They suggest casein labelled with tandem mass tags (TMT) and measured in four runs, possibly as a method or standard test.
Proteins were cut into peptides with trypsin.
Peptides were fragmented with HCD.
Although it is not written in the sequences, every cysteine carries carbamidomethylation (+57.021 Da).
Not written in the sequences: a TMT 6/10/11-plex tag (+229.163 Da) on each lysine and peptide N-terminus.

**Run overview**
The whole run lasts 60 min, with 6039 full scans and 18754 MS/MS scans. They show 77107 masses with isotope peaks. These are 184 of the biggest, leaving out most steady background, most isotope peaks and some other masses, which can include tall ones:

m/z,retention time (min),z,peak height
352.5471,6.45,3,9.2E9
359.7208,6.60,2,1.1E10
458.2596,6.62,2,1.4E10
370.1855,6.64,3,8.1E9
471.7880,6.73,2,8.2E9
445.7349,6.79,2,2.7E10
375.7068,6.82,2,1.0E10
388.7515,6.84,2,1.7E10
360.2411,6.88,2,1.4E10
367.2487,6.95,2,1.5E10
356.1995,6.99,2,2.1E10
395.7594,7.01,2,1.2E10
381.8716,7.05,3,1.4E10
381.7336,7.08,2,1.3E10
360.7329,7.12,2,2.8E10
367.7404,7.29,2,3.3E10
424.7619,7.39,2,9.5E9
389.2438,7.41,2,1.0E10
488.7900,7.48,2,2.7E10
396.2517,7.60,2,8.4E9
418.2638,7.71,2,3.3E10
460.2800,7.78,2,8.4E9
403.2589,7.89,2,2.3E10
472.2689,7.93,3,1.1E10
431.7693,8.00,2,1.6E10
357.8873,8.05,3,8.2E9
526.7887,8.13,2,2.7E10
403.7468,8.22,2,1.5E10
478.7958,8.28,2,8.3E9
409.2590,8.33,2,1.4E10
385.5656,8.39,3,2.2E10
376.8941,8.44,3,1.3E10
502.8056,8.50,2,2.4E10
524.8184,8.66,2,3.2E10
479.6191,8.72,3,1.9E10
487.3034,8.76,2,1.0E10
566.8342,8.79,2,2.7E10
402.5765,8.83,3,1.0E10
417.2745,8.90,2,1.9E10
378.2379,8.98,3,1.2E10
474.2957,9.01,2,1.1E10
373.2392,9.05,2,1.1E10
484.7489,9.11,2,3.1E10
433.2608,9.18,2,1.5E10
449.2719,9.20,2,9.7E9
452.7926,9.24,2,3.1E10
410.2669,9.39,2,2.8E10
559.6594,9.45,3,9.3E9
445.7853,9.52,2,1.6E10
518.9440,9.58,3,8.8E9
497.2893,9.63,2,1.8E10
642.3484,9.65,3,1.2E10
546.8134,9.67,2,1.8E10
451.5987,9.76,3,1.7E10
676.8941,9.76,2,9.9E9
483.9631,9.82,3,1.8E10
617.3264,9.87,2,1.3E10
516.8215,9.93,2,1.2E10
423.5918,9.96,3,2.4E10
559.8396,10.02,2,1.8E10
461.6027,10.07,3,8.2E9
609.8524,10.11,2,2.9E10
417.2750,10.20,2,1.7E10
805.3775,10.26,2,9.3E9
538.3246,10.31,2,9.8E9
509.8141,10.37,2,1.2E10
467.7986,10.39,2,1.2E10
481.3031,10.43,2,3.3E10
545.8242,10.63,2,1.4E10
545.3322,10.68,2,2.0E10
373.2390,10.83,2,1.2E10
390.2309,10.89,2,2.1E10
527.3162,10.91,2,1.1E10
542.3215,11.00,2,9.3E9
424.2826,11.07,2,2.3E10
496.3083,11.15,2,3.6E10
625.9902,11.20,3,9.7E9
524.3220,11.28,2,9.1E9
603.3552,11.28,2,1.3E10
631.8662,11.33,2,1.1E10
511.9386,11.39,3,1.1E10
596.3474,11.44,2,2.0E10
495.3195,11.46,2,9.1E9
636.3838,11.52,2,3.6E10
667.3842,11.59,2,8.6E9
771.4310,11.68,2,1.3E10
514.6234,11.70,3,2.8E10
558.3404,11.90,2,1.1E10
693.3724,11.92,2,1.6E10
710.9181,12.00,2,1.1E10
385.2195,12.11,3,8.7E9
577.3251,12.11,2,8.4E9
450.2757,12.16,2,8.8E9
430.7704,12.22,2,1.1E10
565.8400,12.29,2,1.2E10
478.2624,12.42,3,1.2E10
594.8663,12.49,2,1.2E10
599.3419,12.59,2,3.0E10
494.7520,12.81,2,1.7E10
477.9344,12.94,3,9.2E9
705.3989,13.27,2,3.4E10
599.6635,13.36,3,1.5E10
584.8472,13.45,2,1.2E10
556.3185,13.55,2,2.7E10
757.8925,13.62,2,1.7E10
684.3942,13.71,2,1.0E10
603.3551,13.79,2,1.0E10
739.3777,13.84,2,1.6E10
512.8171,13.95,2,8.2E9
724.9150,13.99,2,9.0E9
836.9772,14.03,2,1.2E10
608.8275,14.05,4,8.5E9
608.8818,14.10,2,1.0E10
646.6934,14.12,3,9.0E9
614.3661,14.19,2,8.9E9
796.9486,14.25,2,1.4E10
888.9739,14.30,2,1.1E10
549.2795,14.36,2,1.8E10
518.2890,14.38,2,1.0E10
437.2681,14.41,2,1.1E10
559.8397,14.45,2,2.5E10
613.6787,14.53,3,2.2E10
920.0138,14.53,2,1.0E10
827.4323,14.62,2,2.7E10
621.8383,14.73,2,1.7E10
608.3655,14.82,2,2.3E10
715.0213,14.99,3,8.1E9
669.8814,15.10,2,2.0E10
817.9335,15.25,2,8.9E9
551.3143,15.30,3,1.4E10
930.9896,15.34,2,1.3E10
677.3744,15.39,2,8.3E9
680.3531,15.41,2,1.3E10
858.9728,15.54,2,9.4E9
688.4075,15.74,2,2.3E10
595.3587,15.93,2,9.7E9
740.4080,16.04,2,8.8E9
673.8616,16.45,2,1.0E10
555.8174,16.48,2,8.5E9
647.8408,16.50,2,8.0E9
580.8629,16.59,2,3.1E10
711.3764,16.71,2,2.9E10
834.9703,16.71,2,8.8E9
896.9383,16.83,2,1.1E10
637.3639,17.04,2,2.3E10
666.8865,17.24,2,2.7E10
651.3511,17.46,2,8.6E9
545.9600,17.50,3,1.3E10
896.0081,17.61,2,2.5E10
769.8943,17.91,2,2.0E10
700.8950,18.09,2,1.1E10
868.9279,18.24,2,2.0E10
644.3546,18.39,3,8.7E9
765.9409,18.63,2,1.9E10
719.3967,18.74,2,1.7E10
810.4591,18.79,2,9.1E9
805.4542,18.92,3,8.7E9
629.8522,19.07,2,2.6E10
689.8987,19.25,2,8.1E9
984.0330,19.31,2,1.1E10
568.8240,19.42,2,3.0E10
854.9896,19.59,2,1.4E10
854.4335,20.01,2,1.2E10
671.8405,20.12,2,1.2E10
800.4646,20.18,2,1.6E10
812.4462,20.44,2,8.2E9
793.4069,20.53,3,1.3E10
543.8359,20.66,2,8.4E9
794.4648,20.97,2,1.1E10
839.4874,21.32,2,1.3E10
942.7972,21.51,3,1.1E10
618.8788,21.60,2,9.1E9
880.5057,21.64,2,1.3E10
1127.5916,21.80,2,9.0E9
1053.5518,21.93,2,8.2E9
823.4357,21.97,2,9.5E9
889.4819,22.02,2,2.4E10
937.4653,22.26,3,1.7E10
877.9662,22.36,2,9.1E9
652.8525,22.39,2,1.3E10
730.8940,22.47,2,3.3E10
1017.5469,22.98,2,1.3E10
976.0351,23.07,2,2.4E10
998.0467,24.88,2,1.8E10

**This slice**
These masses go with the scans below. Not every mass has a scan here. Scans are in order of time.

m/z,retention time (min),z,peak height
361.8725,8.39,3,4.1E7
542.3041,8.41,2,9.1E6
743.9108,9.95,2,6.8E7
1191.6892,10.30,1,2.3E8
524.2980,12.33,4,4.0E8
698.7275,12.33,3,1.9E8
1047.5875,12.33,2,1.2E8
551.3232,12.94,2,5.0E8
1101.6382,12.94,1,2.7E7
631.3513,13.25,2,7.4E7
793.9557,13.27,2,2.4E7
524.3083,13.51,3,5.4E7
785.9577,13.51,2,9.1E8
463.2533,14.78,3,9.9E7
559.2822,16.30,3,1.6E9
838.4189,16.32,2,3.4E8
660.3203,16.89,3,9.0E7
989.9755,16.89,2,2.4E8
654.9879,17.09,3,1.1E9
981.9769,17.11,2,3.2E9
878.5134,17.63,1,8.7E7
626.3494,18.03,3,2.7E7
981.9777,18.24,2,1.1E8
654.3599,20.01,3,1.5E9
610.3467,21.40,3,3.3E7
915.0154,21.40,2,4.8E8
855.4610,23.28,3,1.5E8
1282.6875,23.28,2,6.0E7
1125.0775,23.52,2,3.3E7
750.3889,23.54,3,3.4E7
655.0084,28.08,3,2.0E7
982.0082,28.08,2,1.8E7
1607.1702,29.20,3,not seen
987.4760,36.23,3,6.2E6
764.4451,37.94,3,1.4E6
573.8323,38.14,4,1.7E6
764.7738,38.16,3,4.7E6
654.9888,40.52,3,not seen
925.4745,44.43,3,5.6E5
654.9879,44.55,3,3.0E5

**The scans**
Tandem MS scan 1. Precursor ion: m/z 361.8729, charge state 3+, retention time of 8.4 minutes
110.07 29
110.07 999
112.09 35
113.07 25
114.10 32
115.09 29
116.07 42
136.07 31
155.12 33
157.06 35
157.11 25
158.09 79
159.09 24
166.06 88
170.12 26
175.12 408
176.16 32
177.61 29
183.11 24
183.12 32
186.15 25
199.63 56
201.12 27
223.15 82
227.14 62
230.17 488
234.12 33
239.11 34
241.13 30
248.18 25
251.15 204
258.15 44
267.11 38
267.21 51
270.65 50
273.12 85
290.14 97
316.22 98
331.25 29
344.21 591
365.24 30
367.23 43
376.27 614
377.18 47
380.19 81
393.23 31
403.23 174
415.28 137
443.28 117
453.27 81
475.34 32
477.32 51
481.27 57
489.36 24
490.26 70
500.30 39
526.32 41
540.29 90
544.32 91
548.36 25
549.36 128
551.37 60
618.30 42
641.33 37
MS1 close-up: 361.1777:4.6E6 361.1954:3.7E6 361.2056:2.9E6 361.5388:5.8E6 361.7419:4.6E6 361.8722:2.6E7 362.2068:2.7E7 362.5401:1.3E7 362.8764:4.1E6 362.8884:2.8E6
Ions assigned: 175.12 (y1), 290.14 (y2), 403.23 (y3), 540.29 (y4), 270.65 (y4^2), 641.33 (y5), 344.21 (b1), 443.28 (b2), 544.32 (b3), 157.11 (y1-H2O), 158.09 (y1-NH3), 273.12 (y2-NH3), 526.32 (b3-H2O), 316.22 (a1), 415.28 (a2), 183.11 (int VT-H2O), 201.12 (int VT), 223.15 (int HI-CO), 239.11 (int TH), 251.15 (int HI), 110.07 (imm. H), 112.09 (imm. R-NH3), 230.17 (whole tag)
Proposed peptides:
* NVTHIDR	98%

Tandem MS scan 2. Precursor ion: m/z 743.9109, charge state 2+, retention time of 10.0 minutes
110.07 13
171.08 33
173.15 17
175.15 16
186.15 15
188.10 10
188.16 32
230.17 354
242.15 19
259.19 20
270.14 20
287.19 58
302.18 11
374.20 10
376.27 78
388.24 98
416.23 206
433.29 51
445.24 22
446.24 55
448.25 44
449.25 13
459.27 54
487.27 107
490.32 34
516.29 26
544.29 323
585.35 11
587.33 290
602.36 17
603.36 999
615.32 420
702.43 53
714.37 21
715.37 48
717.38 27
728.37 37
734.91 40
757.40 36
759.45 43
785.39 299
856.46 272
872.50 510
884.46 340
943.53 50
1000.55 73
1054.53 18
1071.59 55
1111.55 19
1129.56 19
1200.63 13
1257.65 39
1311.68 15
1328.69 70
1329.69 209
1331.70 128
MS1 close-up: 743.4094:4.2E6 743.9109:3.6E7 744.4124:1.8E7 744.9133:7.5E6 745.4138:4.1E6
Ions assigned: 376.27 (y1), 433.29 (y2), 490.32 (y3), 603.36 (y4), 702.43 (y5), 759.45 (y6), 872.50 (y7), 943.53 (y8), 1000.55 (y9), 1071.59 (y10), 1200.63 (y11), 287.19 (b1), 416.23 (b2), 487.27 (b3), 544.29 (b4), 615.32 (b5), 728.37 (b6), 785.39 (b7), 884.46 (b8), 1054.53 (b10), 1111.55 (b11), 585.35 (y4-H2O), 259.19 (a1), 388.24 (a2), 459.27 (a3), 516.29 (a4), 587.33 (a5), 757.40 (a7), 856.46 (a8), 734.91 (precursor-H2O^2), 171.08 (int P(ox)G), 270.14 (int P(ox)GV), 230.17 (whole tag)
Proposed peptides:
* GEAGAP(ox)GVP(ox)GGK	90%

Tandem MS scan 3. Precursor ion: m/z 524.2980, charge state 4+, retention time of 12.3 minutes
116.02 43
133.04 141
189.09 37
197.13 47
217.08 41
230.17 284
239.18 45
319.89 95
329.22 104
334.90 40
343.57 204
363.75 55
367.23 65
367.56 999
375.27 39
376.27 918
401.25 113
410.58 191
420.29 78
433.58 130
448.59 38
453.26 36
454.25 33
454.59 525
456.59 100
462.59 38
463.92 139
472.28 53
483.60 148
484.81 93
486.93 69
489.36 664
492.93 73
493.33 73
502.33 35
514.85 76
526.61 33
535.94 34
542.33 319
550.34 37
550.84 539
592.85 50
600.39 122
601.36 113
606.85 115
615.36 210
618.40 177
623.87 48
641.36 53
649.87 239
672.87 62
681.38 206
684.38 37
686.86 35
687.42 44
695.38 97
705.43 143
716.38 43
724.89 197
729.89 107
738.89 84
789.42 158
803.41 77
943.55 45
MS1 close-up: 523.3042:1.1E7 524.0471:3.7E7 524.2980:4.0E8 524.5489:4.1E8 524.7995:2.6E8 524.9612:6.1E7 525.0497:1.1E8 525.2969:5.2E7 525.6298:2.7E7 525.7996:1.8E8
Ions assigned: 376.27 (y1), 489.36 (y2), 618.40 (y3), 705.43 (y4), 493.33 (b4^2), 329.22 (b4^3), 550.84 (b5^2), 367.56 (b5^3), 615.36 (b6^2), 410.58 (b6^3), 695.38 (b7^2), 463.92 (b7^3), 738.89 (b8^2), 492.93 (b8^3), 803.41 (b9^2), 535.94 (b9^3), 600.39 (y3-H2O), 687.42 (y4-H2O), 363.75 (b2-NH3^2), 420.29 (b3-NH3^2), 484.81 (b4-NH3^2), 542.33 (b5-NH3^2), 606.85 (b6-NH3^2), 686.86 (b7-NH3^2), 729.89 (b8-H2O^2), 189.09 (int SE-CO), 217.08 (int SE), 133.04 (imm. C(cam)), 230.17 (whole tag)
Proposed peptides:
* RKLEDECSELK	99%

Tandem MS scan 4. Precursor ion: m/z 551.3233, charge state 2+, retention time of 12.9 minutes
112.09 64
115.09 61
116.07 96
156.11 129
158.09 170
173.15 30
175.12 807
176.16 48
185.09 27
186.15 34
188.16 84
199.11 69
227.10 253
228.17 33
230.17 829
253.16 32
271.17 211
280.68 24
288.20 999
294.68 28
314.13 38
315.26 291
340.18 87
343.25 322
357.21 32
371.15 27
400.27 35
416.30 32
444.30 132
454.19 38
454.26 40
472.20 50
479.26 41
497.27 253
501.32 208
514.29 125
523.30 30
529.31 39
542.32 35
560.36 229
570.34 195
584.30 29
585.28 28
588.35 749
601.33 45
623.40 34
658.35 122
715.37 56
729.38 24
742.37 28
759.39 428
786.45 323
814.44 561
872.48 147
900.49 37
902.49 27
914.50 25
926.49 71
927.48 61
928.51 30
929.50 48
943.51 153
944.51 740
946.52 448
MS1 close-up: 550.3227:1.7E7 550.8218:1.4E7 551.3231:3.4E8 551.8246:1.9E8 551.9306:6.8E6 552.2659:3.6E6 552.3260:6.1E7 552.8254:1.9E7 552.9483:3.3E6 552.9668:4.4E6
Ions assigned: 175.12 (y1), 288.20 (y2), 514.29 (y4), 601.33 (y5), 658.35 (y6), 759.39 (y7), 343.25 (b1), 444.30 (b2), 501.32 (b3), 588.35 (b4), 814.44 (b6), 158.09 (y1-NH3), 271.17 (y2-NH3), 497.27 (y4-NH3), 584.30 (y5-NH3), 742.37 (y7-NH3), 570.34 (b4-H2O), 315.26 (a1), 416.30 (a2), 560.36 (a4), 786.45 (a6), 542.32 (precursor-H2O^2), 185.09 (int SP), 199.11 (int PE-CO), 227.10 (int PE), 314.13 (int SPE), 340.18 (int PEI), 371.15 (int GSPE), 112.09 (imm. R-NH3), 230.17 (whole tag)
Proposed peptides:
* ITGSPEIR	98%

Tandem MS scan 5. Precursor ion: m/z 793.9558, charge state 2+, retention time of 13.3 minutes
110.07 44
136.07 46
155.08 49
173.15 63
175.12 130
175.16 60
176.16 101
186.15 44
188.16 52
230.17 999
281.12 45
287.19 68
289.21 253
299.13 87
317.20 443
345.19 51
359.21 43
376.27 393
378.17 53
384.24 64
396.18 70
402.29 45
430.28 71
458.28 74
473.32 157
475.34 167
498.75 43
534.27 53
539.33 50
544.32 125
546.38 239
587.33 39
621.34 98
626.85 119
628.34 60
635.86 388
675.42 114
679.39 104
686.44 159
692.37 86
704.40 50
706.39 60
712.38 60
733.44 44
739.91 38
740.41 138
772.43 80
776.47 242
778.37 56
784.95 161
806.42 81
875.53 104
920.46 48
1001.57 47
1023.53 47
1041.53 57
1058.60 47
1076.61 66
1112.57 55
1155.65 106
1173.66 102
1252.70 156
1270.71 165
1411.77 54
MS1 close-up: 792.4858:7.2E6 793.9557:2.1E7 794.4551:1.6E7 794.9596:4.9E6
Ions assigned: 376.27 (y1), 475.34 (y2), 546.38 (y3), 675.42 (y4), 776.47 (y5), 875.53 (y6), 1173.66 (y9), 587.33 (y9^2), 1270.71 (y10), 635.86 (y10^2), 317.20 (b1), 712.38 (b5), 1041.53 (b8), 1112.57 (b9), 1155.65 (y9-H2O), 1252.70 (y10-H2O), 626.85 (y10-H2O^2), 1023.53 (b8-H2O), 289.21 (a1), 784.95 (precursor-H2O^2), 299.13 (int P(ox)GQ), 396.18 (int PP(ox)GQ), 230.17 (whole tag)
Proposed peptides:
* SPP(ox)GQVTEAVK	40%

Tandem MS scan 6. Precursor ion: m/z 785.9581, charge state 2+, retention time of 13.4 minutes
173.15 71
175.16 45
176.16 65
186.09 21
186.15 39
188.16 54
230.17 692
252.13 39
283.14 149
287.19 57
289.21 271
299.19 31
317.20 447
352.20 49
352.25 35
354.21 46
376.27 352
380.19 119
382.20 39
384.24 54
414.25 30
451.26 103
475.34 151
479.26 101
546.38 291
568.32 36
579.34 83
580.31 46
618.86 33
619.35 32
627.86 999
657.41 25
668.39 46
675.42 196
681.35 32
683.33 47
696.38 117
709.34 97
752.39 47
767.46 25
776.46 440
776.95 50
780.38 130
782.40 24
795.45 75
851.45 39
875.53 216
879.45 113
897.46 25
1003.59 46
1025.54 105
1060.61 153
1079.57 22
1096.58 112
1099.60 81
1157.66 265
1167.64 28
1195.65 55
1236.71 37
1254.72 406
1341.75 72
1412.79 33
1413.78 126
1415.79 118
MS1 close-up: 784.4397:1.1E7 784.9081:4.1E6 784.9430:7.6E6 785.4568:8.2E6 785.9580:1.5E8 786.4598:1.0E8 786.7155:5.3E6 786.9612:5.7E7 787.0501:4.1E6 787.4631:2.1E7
Ions assigned: 376.27 (y1), 475.34 (y2), 546.38 (y3), 675.42 (y4), 776.46 (y5), 875.53 (y6), 1003.59 (y7), 1060.61 (y8), 1157.66 (y9), 579.34 (y9^2), 1254.72 (y10), 627.86 (y10^2), 317.20 (b1), 414.25 (b2), 568.32 (b4), 696.38 (b5), 795.45 (b6), 1025.54 (b8), 1096.58 (b9), 1195.65 (b10), 657.41 (y4-H2O), 1236.71 (y10-H2O), 618.86 (y10-H2O^2), 619.35 (y10-NH3^2), 289.21 (a1), 668.39 (a5), 767.46 (a6), 1167.64 (a10), 776.95 (precursor-H2O^2), 186.09 (int GQ), 252.13 (int PPG), 283.14 (int PGQ), 380.19 (int PPGQ), 382.20 (int PGQV), 479.26 (int PPGQV), 580.31 (int PPGQVT), 230.17 (whole tag)
Proposed peptides:
* SPPGQVTEAVK	99%

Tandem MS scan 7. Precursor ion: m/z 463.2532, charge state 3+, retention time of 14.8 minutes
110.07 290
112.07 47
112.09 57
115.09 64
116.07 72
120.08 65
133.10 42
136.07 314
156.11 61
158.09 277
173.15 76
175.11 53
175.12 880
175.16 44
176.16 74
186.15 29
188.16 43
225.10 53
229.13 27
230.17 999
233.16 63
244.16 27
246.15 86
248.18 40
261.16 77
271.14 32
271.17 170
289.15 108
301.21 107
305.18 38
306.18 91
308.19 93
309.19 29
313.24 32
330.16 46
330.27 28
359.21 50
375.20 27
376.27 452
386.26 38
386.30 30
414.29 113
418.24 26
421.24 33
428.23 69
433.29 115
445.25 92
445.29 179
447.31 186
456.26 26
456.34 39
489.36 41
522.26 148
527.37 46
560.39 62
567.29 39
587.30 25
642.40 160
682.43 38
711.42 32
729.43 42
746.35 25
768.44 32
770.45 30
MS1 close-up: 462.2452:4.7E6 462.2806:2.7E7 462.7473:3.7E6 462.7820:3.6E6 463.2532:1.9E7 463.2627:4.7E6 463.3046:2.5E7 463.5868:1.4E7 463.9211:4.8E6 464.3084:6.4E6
Ions assigned: 175.12 (y1), 246.15 (y2), 375.20 (y3), 522.26 (y4), 330.16 (y5^2), 746.35 (y6), 301.21 (b1), 414.29 (b2), 527.37 (b3), 642.40 (b4), 729.43 (b5), 158.09 (y1-NH3), 229.13 (y2-NH3), 711.42 (b5-H2O), 386.30 (a2), 110.07 (imm. H), 112.09 (imm. R-NH3), 120.08 (imm. F), 230.17 (whole tag)
Proposed peptides:
* ALIDSHFEAR	99%

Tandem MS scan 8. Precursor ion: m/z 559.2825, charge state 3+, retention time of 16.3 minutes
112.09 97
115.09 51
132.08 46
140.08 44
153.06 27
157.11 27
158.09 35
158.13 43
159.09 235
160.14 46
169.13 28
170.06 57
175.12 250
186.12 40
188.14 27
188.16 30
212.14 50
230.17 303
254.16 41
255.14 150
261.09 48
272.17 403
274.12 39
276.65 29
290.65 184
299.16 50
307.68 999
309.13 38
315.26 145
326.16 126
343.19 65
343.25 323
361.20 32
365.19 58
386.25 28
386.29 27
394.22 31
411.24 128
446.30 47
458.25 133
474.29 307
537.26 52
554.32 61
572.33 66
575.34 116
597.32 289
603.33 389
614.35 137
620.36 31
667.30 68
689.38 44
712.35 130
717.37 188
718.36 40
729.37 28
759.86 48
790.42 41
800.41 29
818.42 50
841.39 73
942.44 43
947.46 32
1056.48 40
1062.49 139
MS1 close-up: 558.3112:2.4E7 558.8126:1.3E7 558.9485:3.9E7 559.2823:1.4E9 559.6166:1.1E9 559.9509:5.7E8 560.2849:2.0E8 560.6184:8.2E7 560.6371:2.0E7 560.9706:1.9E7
Ions assigned: 175.12 (y1), 272.17 (y2), 614.35 (y4), 307.68 (y4^2), 729.37 (y5), 365.19 (y5^2), 537.26 (y8^2), 667.30 (y10^2), 343.25 (b1), 474.29 (b2), 603.33 (b3), 717.37 (b4), 818.42 (b5), 947.46 (b6), 1062.49 (b7), 157.11 (y1-H2O), 158.09 (y1-NH3), 254.16 (y2-H2O), 255.14 (y2-NH3), 411.24 (y3-NH3), 597.32 (y4-NH3), 299.16 (y4-NH3^2), 712.35 (y5-NH3), 841.39 (y6-NH3), 942.44 (y7-NH3), 1056.48 (y8-NH3), 800.41 (b5-H2O), 315.26 (a1), 446.30 (a2), 575.34 (a3), 689.38 (a4), 790.42 (a5), 261.09 (int ME), 343.19 (int WR), 112.09 (imm. R-NH3), 159.09 (imm. W), 230.17 (whole tag)
Proposed peptides:
* LMENTEDWRPR	99%

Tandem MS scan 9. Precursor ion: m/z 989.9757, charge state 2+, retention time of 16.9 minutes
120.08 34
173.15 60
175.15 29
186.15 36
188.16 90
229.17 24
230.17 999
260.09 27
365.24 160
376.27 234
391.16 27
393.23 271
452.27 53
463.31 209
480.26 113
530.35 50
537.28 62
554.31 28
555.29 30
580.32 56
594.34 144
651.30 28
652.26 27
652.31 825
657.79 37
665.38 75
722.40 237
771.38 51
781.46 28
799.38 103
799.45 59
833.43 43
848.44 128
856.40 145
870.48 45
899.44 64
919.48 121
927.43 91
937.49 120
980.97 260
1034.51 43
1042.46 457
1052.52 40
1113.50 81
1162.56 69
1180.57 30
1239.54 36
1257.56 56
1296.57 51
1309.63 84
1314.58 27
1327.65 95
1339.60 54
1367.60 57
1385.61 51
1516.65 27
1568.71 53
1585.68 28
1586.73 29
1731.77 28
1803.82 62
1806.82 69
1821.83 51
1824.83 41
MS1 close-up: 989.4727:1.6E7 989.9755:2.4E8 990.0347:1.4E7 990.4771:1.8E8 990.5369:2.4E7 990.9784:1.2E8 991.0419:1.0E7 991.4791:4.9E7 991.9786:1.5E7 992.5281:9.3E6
Ions assigned: 376.27 (y1), 463.31 (y2), 937.49 (y7), 1052.52 (y8), 1180.57 (y10), 1327.65 (y11), 1586.73 (y14), 393.23 (b1), 480.26 (b2), 537.28 (b3), 652.31 (b4), 799.38 (b5), 856.40 (b6), 927.43 (b7), 1042.46 (b8), 1113.50 (b9), 1516.65 (b13), 848.44 (y6-H2O), 919.48 (y7-H2O), 1034.51 (y8-H2O), 1162.56 (y10-H2O), 1309.63 (y11-H2O), 1568.71 (y14-H2O), 1585.68 (b14-H2O), 365.24 (a1), 452.27 (a2), 771.38 (a5), 899.44 (a7), 980.97 (precursor-H2O^2), 260.09 (int SGD), 391.16 (int DFGA), 120.08 (imm. F), 230.17 (whole tag)
Proposed peptides:
* YSGDFGADAQGAM(ox)SK	99%

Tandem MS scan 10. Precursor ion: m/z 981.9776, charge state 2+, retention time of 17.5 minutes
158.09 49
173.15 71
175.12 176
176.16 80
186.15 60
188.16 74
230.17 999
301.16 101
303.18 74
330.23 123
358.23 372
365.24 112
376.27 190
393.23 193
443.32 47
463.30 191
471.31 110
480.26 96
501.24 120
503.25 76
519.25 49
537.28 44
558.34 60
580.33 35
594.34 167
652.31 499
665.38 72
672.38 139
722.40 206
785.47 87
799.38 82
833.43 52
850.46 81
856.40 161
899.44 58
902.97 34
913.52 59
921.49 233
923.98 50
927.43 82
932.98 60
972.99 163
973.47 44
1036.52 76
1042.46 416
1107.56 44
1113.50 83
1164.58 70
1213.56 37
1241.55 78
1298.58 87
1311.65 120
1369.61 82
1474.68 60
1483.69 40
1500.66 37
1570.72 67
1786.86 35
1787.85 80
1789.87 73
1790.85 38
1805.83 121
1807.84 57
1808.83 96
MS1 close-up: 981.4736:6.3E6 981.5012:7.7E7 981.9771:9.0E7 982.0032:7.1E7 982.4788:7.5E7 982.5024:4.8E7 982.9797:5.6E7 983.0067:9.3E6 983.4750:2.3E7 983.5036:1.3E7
Against scan 9, this peptide measures about 16.00 Da lighter. Recurring here: scan 9's b4, b5, b6, b7, b8, b9, y1 and y2. Moved by the same mass: that scan's b13 to 1500.66, y7 to 921.49, y8 to 1036.52, y10 to 1164.58, y11 to 1311.65.
Ions assigned: 376.27 (y1), 463.30 (y2), 594.34 (y3), 665.38 (y4), 722.40 (y5), 850.46 (y6), 921.49 (y7), 1036.52 (y8), 1107.56 (y9), 1164.58 (y10), 1311.65 (y11), 1483.69 (y13), 1570.72 (y14), 393.23 (b1), 480.26 (b2), 537.28 (b3), 652.31 (b4), 799.38 (b5), 856.40 (b6), 927.43 (b7), 1042.46 (b8), 1113.50 (b9), 1241.55 (b10), 1298.58 (b11), 1369.61 (b12), 1500.66 (b13), 833.43 (y6-NH3), 365.24 (a1), 899.44 (a7), 1213.56 (a10), 973.47 (precursor-NH3^2), 230.17 (whole tag)
Proposed peptides:
* YSGDFGADAQGAMSK	99%

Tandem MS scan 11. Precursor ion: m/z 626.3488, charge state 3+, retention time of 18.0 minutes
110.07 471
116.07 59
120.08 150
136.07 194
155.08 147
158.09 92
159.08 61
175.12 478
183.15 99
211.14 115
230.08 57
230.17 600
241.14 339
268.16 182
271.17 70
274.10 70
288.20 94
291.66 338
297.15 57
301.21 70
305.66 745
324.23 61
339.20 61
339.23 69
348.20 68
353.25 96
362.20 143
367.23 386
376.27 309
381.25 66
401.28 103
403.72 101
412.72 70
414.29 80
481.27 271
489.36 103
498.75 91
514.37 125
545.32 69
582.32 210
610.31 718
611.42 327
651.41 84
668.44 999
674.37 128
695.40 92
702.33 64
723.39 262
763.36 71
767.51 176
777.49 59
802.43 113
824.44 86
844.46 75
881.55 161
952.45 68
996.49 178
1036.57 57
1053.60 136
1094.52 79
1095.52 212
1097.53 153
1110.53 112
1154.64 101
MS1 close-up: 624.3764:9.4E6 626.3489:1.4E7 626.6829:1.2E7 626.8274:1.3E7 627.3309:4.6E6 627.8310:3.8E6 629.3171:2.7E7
Ions assigned: 175.12 (y1), 288.20 (y2), 401.28 (y3), 514.37 (y4), 611.42 (y5), 668.44 (y6), 767.51 (y7), 881.55 (y8), 1053.60 (y10), 1154.64 (y11), 367.23 (b1), 481.27 (b2), 241.14 (b2^2), 610.31 (b3), 305.66 (b3^2), 723.39 (b4), 362.20 (b4^2), 824.44 (b5), 412.72 (b5^2), 996.49 (b7), 498.75 (b7^2), 1110.53 (b8), 158.09 (y1-NH3), 271.17 (y2-NH3), 651.41 (y6-NH3), 1036.57 (y10-NH3), 297.15 (b3-NH3^2), 403.72 (b5-H2O^2), 339.23 (a1), 582.32 (a3), 695.40 (a4), 155.08 (int GP), 159.08 (int TG), 183.15 (int PL-CO), 211.14 (int PL), 230.08 (int DN), 268.16 (int GPL), 274.10 (int TGD), 324.23 (int PLI), 381.25 (int GPLI), 110.07 (imm. H), 230.17 (whole tag)
Proposed peptides:
* HNELTGDNVGPLILR	99%

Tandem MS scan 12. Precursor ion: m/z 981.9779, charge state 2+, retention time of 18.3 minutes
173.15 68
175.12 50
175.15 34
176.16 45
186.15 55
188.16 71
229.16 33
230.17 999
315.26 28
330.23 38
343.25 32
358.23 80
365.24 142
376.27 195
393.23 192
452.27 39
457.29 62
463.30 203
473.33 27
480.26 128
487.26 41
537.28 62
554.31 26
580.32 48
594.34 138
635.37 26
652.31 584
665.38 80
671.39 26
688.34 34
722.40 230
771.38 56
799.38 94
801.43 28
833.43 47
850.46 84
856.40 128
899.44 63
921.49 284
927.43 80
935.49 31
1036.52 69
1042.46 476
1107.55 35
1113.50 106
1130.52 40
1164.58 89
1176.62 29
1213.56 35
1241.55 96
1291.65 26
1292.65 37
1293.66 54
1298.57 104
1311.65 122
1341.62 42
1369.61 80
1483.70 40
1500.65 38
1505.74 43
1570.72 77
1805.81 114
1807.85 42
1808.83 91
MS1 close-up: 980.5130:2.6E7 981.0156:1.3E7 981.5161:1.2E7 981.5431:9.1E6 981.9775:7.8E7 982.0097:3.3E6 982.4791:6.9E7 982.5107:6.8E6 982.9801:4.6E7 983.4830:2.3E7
The same precursor as scan 10. The peaks in common include that scan's y6, y7, y8, y9, y10, y11, y13 and y14.
Ions assigned: 376.27 (y1), 463.30 (y2), 594.34 (y3), 665.38 (y4), 722.40 (y5), 850.46 (y6), 921.49 (y7), 1036.52 (y8), 1107.55 (y9), 1164.58 (y10), 1311.65 (y11), 1483.70 (y13), 1570.72 (y14), 393.23 (b1), 480.26 (b2), 537.28 (b3), 652.31 (b4), 799.38 (b5), 856.40 (b6), 927.43 (b7), 1042.46 (b8), 1113.50 (b9), 1241.55 (b10), 1298.57 (b11), 1369.61 (b12), 1500.65 (b13), 833.43 (y6-NH3), 365.24 (a1), 452.27 (a2), 771.38 (a5), 899.44 (a7), 1213.56 (a10), 1341.62 (a12), 230.17 (whole tag)
Proposed peptides:
* YSGDFGADAQGAMSK	99%

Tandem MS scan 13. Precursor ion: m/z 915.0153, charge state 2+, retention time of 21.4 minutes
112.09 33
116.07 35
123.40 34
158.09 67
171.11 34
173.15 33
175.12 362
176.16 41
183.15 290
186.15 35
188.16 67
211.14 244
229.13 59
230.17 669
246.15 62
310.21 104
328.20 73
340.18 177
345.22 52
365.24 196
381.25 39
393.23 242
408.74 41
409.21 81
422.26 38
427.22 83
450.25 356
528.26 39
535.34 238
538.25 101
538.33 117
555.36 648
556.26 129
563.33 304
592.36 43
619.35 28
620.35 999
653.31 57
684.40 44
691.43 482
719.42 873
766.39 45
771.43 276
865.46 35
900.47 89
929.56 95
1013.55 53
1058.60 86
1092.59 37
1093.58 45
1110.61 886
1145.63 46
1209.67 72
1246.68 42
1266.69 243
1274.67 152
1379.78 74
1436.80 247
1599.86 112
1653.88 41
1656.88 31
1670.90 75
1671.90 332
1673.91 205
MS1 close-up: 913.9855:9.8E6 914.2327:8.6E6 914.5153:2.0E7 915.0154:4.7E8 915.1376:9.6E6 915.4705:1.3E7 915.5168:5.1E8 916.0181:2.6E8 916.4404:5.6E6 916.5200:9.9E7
Ions assigned: 175.12 (y1), 246.15 (y2), 345.22 (y3), 555.36 (y5), 684.40 (y6), 771.43 (y7), 900.47 (y8), 1013.55 (y9), 1110.61 (y10), 1209.67 (y11), 1266.69 (y12), 1379.78 (y13), 1436.80 (y14), 393.23 (b1), 450.25 (b2), 563.33 (b3), 620.35 (b4), 719.42 (b5), 929.56 (b7), 1058.60 (b8), 1145.63 (b9), 1274.67 (b10), 158.09 (y1-NH3), 229.13 (y2-NH3), 328.20 (y3-NH3), 538.33 (y5-NH3), 1092.59 (y10-H2O), 1093.58 (y10-NH3), 365.24 (a1), 422.26 (a2), 535.34 (a3), 592.36 (a4), 691.43 (a5), 1246.68 (a10), 171.11 (int GL), 183.15 (int PI-CO), 211.14 (int PI), 310.21 (int VPI), 340.18 (int PIE), 381.25 (int PIVA), 427.22 (int PIES), 556.26 (int PIESE), 653.31 (int PIESEP), 112.09 (imm. R-NH3), 230.17 (whole tag)
Proposed peptides:
* YGLGVPIESEPIVAR	99%

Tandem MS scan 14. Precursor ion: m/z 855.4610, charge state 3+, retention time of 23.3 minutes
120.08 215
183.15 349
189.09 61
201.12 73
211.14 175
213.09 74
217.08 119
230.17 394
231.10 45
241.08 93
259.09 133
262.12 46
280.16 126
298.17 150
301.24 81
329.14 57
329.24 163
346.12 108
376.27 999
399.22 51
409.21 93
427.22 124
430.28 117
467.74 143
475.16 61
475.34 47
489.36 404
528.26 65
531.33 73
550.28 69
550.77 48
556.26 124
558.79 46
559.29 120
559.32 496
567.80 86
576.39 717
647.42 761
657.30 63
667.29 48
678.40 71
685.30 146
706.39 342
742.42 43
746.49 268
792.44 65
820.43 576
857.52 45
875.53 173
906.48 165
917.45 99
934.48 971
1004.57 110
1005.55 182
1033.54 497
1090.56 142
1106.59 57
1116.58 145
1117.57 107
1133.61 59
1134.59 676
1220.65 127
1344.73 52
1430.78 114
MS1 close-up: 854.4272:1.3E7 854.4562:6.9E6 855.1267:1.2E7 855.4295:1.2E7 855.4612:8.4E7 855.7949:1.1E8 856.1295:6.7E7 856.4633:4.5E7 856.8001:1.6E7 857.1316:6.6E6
Ions assigned: 376.27 (y1), 489.36 (y2), 576.39 (y3), 647.42 (y4), 746.49 (y5), 875.53 (y6), 1004.57 (y7), 1133.61 (y8), 1220.65 (y9), 1430.78 (y11), 329.24 (b1), 430.28 (b2), 559.32 (b3), 706.39 (b4), 820.43 (b5), 934.48 (b6), 1033.54 (b7), 1134.59 (b8), 1344.73 (b10), 857.52 (y6-H2O), 558.79 (y8-NH3^2), 917.45 (b6-NH3), 1116.58 (b8-H2O), 1117.57 (b8-NH3), 301.24 (a1), 531.33 (a3), 678.40 (a4), 792.44 (a5), 906.48 (a6), 1005.55 (a7), 1106.59 (a8), 183.15 (int PL-CO), 189.09 (int SE-CO), 201.12 (int VT), 211.14 (int PL), 213.09 (int TE-H2O), 217.08 (int SE), 231.10 (int TE), 241.08 (int EE-H2O), 259.09 (int EE), 262.12 (int FN), 280.16 (int VTP-H2O), 298.17 (int VTP), 346.12 (int SEE), 399.22 (int TPLS), 427.22 (int PLSE), 475.16 (int SEEE), 556.26 (int PLSEE), 685.30 (int PLSEEE), 120.08 (imm. F), 230.17 (whole tag)
Proposed peptides:
* VTEFNNVTPLSEEEVASIK	99%

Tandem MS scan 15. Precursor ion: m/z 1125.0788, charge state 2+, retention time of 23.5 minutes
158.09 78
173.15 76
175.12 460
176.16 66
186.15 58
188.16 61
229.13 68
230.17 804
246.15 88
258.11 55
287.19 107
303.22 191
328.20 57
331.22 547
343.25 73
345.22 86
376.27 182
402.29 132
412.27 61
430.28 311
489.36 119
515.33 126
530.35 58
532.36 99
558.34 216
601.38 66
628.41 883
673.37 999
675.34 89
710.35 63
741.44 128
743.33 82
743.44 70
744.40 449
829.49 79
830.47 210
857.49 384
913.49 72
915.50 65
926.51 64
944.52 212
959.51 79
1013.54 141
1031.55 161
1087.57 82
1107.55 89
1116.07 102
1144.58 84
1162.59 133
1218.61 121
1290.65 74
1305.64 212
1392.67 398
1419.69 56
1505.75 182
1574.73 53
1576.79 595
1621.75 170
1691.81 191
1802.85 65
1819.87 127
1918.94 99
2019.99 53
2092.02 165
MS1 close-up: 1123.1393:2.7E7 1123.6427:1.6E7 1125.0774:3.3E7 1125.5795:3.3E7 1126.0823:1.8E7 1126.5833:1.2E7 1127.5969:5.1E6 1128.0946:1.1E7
Ions assigned: 175.12 (y1), 246.15 (y2), 345.22 (y3), 515.33 (y5), 628.41 (y6), 743.44 (y7), 830.47 (y8), 959.51 (y9), 1087.57 (y10), 1218.61 (y11), 1305.64 (y12), 1392.67 (y13), 1505.75 (y14), 1576.79 (y15), 1691.81 (y16), 1819.87 (y17), 1918.94 (y18), 331.22 (b1), 430.28 (b2), 558.34 (b3), 673.37 (b4), 744.40 (b5), 857.49 (b6), 944.52 (b7), 1031.55 (b8), 1162.59 (b9), 1290.65 (b10), 1419.69 (b11), 1621.75 (b13), 158.09 (y1-NH3), 229.13 (y2-NH3), 328.20 (y3-NH3), 1802.85 (y17-NH3), 412.27 (b2-H2O), 926.51 (b7-H2O), 1013.54 (b8-H2O), 1144.58 (b9-H2O), 303.22 (a1), 402.29 (a2), 530.35 (a3), 829.49 (a6), 1116.07 (precursor-H2O^2), 258.11 (int QE), 230.17 (whole tag)
Proposed peptides:
* TVQDALSSMQESDIAVVAR	99%

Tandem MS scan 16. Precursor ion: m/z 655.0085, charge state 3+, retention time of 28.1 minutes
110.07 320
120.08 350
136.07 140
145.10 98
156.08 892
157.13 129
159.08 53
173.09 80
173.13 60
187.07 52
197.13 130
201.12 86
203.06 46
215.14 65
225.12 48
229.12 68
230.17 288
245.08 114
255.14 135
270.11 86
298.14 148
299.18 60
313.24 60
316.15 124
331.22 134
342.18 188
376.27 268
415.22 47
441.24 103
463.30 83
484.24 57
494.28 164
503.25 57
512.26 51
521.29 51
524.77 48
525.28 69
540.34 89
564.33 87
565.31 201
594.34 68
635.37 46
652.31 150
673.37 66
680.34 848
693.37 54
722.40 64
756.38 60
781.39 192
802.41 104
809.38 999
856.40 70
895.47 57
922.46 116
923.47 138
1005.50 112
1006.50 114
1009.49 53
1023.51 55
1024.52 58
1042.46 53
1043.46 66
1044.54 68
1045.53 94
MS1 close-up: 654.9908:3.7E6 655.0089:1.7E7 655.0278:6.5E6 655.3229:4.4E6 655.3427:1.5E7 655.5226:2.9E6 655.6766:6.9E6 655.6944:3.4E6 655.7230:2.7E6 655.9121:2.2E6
Ions assigned: 156.08 (y1), 255.14 (y2), 342.18 (y3), 441.24 (y4), 756.38 (y7), 331.22 (b1), 494.28 (b2), 565.31 (b3), 680.34 (b4), 809.38 (b5), 922.46 (b6), 1023.51 (b7), 1005.50 (b7-H2O), 781.39 (a5), 145.10 (int TA-CO), 159.08 (int AD-CO), 173.09 (int TA), 173.13 (int SI-CO), 187.07 (int AD), 197.13 (int LT-H2O), 201.12 (int SI), 203.06 (int DS), 215.14 (int LT), 229.12 (int ID), 245.08 (int DE), 298.14 (int IDS-H2O), 316.15 (int IDS), 415.22 (int ELTA), 110.07 (imm. H), 136.07 (imm. Y), 230.17 (whole tag), 1006.50 (b7-H2O 13C), 1024.52 (b7 13C)
Proposed peptides:
* TYADELTAIDSIVSVH	99%

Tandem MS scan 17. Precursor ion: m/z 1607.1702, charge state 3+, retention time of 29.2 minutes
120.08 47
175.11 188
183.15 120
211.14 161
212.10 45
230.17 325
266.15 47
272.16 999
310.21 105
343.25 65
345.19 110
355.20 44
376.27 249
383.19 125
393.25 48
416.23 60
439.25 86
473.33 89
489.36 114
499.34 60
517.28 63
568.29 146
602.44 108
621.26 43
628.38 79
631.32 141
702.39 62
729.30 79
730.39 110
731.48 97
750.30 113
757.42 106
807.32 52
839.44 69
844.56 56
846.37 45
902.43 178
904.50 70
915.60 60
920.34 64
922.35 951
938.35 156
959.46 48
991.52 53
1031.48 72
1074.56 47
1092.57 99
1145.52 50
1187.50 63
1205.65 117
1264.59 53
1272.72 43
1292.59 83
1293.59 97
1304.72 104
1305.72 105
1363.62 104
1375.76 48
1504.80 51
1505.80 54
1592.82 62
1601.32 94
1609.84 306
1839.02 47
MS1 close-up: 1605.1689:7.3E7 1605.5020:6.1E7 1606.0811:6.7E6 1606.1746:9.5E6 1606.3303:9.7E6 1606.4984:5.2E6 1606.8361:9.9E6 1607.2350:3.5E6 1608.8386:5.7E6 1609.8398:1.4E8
Ions assigned: 376.27 (y1), 1375.76 (b10), 1609.84 (b12), 1592.82 (y12-NH3), 757.42 (b5-H2O), 1504.80 (b11-H2O), 120.08 (imm. F), 230.17 (whole tag), 1505.80 (b11-H2O 13C)
Proposed peptides:
* AVMLMTSIWIFSFFSFLIPFIEVNFFSLQSGNAWENK	60%
* GLQDRGQIQSQSQRPVFLNAVQAVFQEGPCVYAASDLRK	15%

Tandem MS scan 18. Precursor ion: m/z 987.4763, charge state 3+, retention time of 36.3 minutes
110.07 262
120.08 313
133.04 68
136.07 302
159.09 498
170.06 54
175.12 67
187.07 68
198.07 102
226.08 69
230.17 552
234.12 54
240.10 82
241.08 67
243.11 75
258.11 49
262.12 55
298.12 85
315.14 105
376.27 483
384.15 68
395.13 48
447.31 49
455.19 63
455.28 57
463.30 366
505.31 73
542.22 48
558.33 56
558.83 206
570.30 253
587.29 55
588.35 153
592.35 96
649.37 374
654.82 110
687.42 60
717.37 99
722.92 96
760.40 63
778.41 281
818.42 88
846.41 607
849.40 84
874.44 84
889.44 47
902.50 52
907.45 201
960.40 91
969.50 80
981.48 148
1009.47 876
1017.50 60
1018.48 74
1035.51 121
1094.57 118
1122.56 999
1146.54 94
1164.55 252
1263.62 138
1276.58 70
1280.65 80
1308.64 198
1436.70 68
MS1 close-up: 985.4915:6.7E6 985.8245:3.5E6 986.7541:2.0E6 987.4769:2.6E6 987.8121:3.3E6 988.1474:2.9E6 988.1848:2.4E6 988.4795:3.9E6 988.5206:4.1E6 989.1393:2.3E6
Ions assigned: 376.27 (y1), 463.30 (y2), 592.35 (y3), 649.37 (y4), 778.41 (y5), 907.45 (y6), 1035.51 (y7), 1164.55 (y8), 1263.62 (y9), 455.28 (b2), 570.30 (b3), 717.37 (b4), 846.41 (b5), 1009.47 (b6), 1122.56 (b7), 1308.64 (b8), 1436.70 (b9), 760.40 (y5-H2O), 889.44 (y6-H2O), 1017.50 (y7-H2O), 1018.48 (y7-NH3), 1146.54 (y8-H2O), 818.42 (a5), 1094.57 (a7), 1280.65 (a8), 981.48 (precursor-H2O^3), 187.07 (int EG), 234.12 (int NF-CO), 240.10 (int EQ-H2O), 243.11 (int QN), 258.11 (int EQ), 262.12 (int NF), 315.14 (int WQ), 120.08 (imm. F), 136.07 (imm. Y), 159.09 (imm. W), 230.17 (whole tag)
Proposed peptides:
* PQDFEYIWQNFVEQEEGESK	50%
* PQDFEYLWQNFVEQEEGESK	50%

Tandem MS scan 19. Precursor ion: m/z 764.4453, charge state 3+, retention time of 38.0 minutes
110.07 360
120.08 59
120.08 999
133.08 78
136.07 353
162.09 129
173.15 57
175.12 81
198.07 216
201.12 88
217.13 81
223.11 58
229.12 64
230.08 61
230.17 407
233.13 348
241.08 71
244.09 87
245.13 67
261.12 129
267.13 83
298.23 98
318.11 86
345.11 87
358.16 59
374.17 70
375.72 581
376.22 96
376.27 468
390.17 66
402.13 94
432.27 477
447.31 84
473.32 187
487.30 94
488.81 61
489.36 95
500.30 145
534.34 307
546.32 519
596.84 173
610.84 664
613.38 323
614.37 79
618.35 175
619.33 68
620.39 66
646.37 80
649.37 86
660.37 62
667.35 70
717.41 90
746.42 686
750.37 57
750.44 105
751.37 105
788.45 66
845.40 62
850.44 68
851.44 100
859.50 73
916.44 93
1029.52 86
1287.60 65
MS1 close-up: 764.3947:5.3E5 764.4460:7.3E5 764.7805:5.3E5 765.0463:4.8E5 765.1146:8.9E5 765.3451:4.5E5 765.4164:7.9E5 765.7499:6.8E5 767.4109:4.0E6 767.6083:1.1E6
Ions assigned: 376.27 (y1), 447.31 (y2), 534.34 (y3), 649.37 (y4), 746.42 (y5), 859.50 (y6), 500.30 (b3), 613.38 (b4), 750.44 (b5), 375.72 (b5^2), 432.27 (b6^2), 488.81 (b7^2), 546.32 (b8^2), 610.84 (b9^2), 660.37 (b10^2), 201.12 (int ID-CO), 229.12 (int ID), 358.16 (int IDE), 110.07 (imm. H), 230.17 (whole tag)
Proposed peptides:
* NGVIHLIDEVLIPDSAK	99%

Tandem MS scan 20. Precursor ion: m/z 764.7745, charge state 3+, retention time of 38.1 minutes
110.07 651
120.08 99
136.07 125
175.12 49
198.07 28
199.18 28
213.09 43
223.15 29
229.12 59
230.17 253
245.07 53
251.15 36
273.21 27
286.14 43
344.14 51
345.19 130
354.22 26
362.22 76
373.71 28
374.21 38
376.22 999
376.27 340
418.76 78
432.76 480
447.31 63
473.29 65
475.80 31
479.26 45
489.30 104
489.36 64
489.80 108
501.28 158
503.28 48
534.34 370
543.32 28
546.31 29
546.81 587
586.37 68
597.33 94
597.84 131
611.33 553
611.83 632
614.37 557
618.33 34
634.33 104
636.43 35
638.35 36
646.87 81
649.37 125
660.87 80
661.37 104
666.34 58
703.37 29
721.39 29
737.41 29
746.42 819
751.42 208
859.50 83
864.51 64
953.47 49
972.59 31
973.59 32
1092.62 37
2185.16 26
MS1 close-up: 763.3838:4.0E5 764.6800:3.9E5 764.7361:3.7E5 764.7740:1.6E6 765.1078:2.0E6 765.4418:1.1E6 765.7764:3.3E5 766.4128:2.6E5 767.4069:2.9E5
Against scan 19, the neutral mass is about 0.99 Da heavier. Recurring here: scan 19's y1, y2, y3, y4, y5 and y6. Shifted by that mass, divided by the ion's charge: that scan's b3 to 501.28, b4 to 614.37, b5 to 751.42, b5^2 to 376.22, b6^2 to 432.76.
Ions assigned: 376.27 (y1), 447.31 (y2), 534.34 (y3), 649.37 (y4), 746.42 (y5), 373.71 (y5^2), 859.50 (y6), 972.59 (y7), 345.19 (b1), 501.28 (b3), 614.37 (b4), 751.42 (b5), 376.22 (b5^2), 864.51 (b6), 432.76 (b6^2), 489.30 (b7^2), 1092.62 (b8), 546.81 (b8^2), 611.33 (b9^2), 660.87 (b10^2), 597.33 (b4-NH3), 473.29 (a3), 586.37 (a4), 213.09 (int PD), 223.15 (int IH-CO), 229.12 (int ID), 245.07 (int DE), 251.15 (int IH), 344.14 (int DEV), 479.26 (int HLID), 110.07 (imm. H), 230.17 (whole tag), 489.80 (b7^2 13C), 611.83 (b9^2 13C), 661.37 (b10^2 13C), 973.59 (y7 13C)
Proposed peptides:
* N(deam)GVIHLIDEVLIPDSAK	99%

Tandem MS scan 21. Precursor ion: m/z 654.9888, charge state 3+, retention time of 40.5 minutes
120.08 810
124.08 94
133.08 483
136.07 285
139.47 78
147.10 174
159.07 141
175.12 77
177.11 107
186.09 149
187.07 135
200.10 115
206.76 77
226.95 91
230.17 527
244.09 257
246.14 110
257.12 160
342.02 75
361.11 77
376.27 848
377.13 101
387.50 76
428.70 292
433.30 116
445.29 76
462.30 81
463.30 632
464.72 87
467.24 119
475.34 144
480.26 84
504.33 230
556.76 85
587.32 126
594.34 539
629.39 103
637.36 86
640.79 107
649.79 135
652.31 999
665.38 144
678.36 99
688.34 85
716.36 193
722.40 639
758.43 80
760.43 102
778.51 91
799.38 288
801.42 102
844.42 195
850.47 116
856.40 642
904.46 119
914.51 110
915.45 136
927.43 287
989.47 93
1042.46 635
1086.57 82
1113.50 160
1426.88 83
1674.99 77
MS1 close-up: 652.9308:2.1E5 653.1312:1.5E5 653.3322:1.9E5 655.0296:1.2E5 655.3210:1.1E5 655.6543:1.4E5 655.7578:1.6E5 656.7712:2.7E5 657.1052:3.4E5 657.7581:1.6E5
The same neutral mass as scan 12, in a different charge state, but 22 min later. Recurring here: scan 12's b8, b9, y1, y2, y3, y4, y5 and y6.
Ions assigned: 376.27 (y1), 463.30 (y2), 594.34 (y3), 665.38 (y4), 722.40 (y5), 850.47 (y6), 480.26 (b2), 652.31 (b4), 799.38 (b5), 856.40 (b6), 927.43 (b7), 1042.46 (b8), 1113.50 (b9), 445.29 (y2-H2O), 904.46 (y7-NH3), 159.07 (int AD-CO), 186.09 (int QG), 187.07 (int AD), 200.10 (int AQ), 244.09 (int GAD), 257.12 (int AQG), 120.08 (imm. F), 136.07 (imm. Y), 230.17 (whole tag)
Proposed peptides:
* YSGDFGADAQGAMSK	99%

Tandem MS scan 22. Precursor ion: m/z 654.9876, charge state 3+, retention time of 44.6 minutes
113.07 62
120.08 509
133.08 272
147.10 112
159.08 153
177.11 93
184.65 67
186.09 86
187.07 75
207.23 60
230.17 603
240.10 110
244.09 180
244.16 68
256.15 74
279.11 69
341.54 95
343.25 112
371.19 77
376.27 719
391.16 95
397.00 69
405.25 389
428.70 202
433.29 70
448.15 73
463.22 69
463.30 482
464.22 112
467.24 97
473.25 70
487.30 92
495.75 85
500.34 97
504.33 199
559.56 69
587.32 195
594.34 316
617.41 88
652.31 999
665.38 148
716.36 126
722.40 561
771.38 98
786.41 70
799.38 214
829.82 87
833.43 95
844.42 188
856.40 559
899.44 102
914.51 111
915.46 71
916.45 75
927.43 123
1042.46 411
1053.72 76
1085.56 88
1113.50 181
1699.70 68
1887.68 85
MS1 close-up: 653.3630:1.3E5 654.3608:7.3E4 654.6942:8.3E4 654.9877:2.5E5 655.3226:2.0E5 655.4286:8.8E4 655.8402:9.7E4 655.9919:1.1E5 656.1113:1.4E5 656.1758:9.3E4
The same neutral mass as scan 12, at another charge, but 26 min later. The peaks in common include that scan's b7, b8, b9, y1, y2, y3, y4 and y5.
Ions assigned: 376.27 (y1), 463.30 (y2), 594.34 (y3), 665.38 (y4), 722.40 (y5), 652.31 (b4), 799.38 (b5), 856.40 (b6), 927.43 (b7), 1042.46 (b8), 1113.50 (b9), 833.43 (y6-NH3), 771.38 (a5), 899.44 (a7), 159.08 (int AD-CO), 186.09 (int QG), 187.07 (int AD), 244.09 (int GAD), 391.16 (int DFGA), 120.08 (imm. F), 230.17 (whole tag)
Proposed peptides:
* YSGDFGADAQGAMSK	99%

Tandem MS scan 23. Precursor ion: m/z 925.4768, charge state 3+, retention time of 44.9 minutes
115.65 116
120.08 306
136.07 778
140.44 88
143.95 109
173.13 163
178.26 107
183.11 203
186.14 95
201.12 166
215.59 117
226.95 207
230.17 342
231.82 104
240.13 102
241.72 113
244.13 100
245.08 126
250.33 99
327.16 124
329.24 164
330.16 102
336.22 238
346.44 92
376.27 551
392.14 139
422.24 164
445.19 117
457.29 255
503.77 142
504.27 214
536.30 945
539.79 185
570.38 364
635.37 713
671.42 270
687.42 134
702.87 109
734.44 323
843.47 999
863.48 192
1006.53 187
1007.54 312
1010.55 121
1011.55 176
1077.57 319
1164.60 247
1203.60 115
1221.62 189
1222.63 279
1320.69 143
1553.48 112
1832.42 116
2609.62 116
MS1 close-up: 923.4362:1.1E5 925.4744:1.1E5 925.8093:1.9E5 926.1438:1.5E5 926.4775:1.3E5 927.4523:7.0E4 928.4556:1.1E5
Ions assigned: 376.27 (y1), 536.30 (y2), 635.37 (y3), 734.44 (y4), 863.48 (y5), 1010.55 (y6), 329.24 (b1), 457.29 (b2), 570.38 (b3), 671.42 (b4), 843.47 (b6), 1006.53 (b7), 1077.57 (b8), 1164.60 (b9), 1221.62 (b10), 1320.69 (b11), 1203.60 (b10-H2O), 173.13 (int VT-CO), 183.11 (int VT-H2O), 201.12 (int VT), 244.13 (int SGV), 245.08 (int ED), 330.16 (int TVE), 392.14 (int EDF), 445.19 (int TVED), 120.08 (imm. F), 136.07 (imm. Y), 230.17 (whole tag), 1222.63 (b10 13C)
Proposed peptides:
* VQITGDYASGVTVEDFEVVCK	99%

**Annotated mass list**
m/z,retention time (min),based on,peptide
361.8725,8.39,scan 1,NVTHIDR
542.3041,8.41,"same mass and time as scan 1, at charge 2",NVTHIDR
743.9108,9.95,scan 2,GEAGAP(ox)GVP(ox)GGK
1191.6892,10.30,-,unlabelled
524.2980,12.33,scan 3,RKLEDECSELK
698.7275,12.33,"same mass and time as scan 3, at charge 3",RKLEDECSELK
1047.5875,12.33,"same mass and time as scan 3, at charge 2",RKLEDECSELK
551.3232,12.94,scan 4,ITGSPEIR
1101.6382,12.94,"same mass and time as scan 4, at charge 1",ITGSPEIR
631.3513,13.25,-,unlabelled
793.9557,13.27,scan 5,SPP(ox)GQVTEAVK (only a guess)
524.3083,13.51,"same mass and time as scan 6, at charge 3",SPPGQVTEAVK
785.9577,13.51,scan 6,SPPGQVTEAVK
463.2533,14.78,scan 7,ALIDSHFEAR
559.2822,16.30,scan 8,LMENTEDWRPR
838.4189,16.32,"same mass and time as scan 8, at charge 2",LMENTEDWRPR
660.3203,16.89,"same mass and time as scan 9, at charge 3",YSGDFGADAQGAM(ox)SK
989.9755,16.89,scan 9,YSGDFGADAQGAM(ox)SK
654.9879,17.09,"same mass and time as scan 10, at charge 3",YSGDFGADAQGAMSK
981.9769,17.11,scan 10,YSGDFGADAQGAMSK
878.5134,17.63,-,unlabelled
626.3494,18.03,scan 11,HNELTGDNVGPLILR
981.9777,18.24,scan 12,YSGDFGADAQGAMSK
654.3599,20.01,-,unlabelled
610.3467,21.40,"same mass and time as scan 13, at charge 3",YGLGVPIESEPIVAR
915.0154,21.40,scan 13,YGLGVPIESEPIVAR
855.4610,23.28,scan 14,VTEFNNVTPLSEEEVASIK
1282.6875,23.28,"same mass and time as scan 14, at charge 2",VTEFNNVTPLSEEEVASIK
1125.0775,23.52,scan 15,TVQDALSSMQESDIAVVAR
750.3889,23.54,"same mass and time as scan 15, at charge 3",TVQDALSSMQESDIAVVAR
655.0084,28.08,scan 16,TYADELTAIDSIVSVH
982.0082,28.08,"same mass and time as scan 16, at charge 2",TYADELTAIDSIVSVH
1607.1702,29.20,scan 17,AVMLMTSIWIFSFFSFLIPFIEVNFFSLQSGNAWENK (uncertain)
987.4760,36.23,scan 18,PQDFEYIWQNFVEQEEGESK (I or L uncertain)
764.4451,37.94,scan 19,NGVIHLIDEVLIPDSAK
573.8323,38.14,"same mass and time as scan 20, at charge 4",N(deam)GVIHLIDEVLIPDSAK
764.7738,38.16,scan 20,N(deam)GVIHLIDEVLIPDSAK
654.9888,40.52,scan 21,YSGDFGADAQGAMSK
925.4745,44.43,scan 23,VQITGDYASGVTVEDFEVVCK
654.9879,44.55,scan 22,YSGDFGADAQGAMSK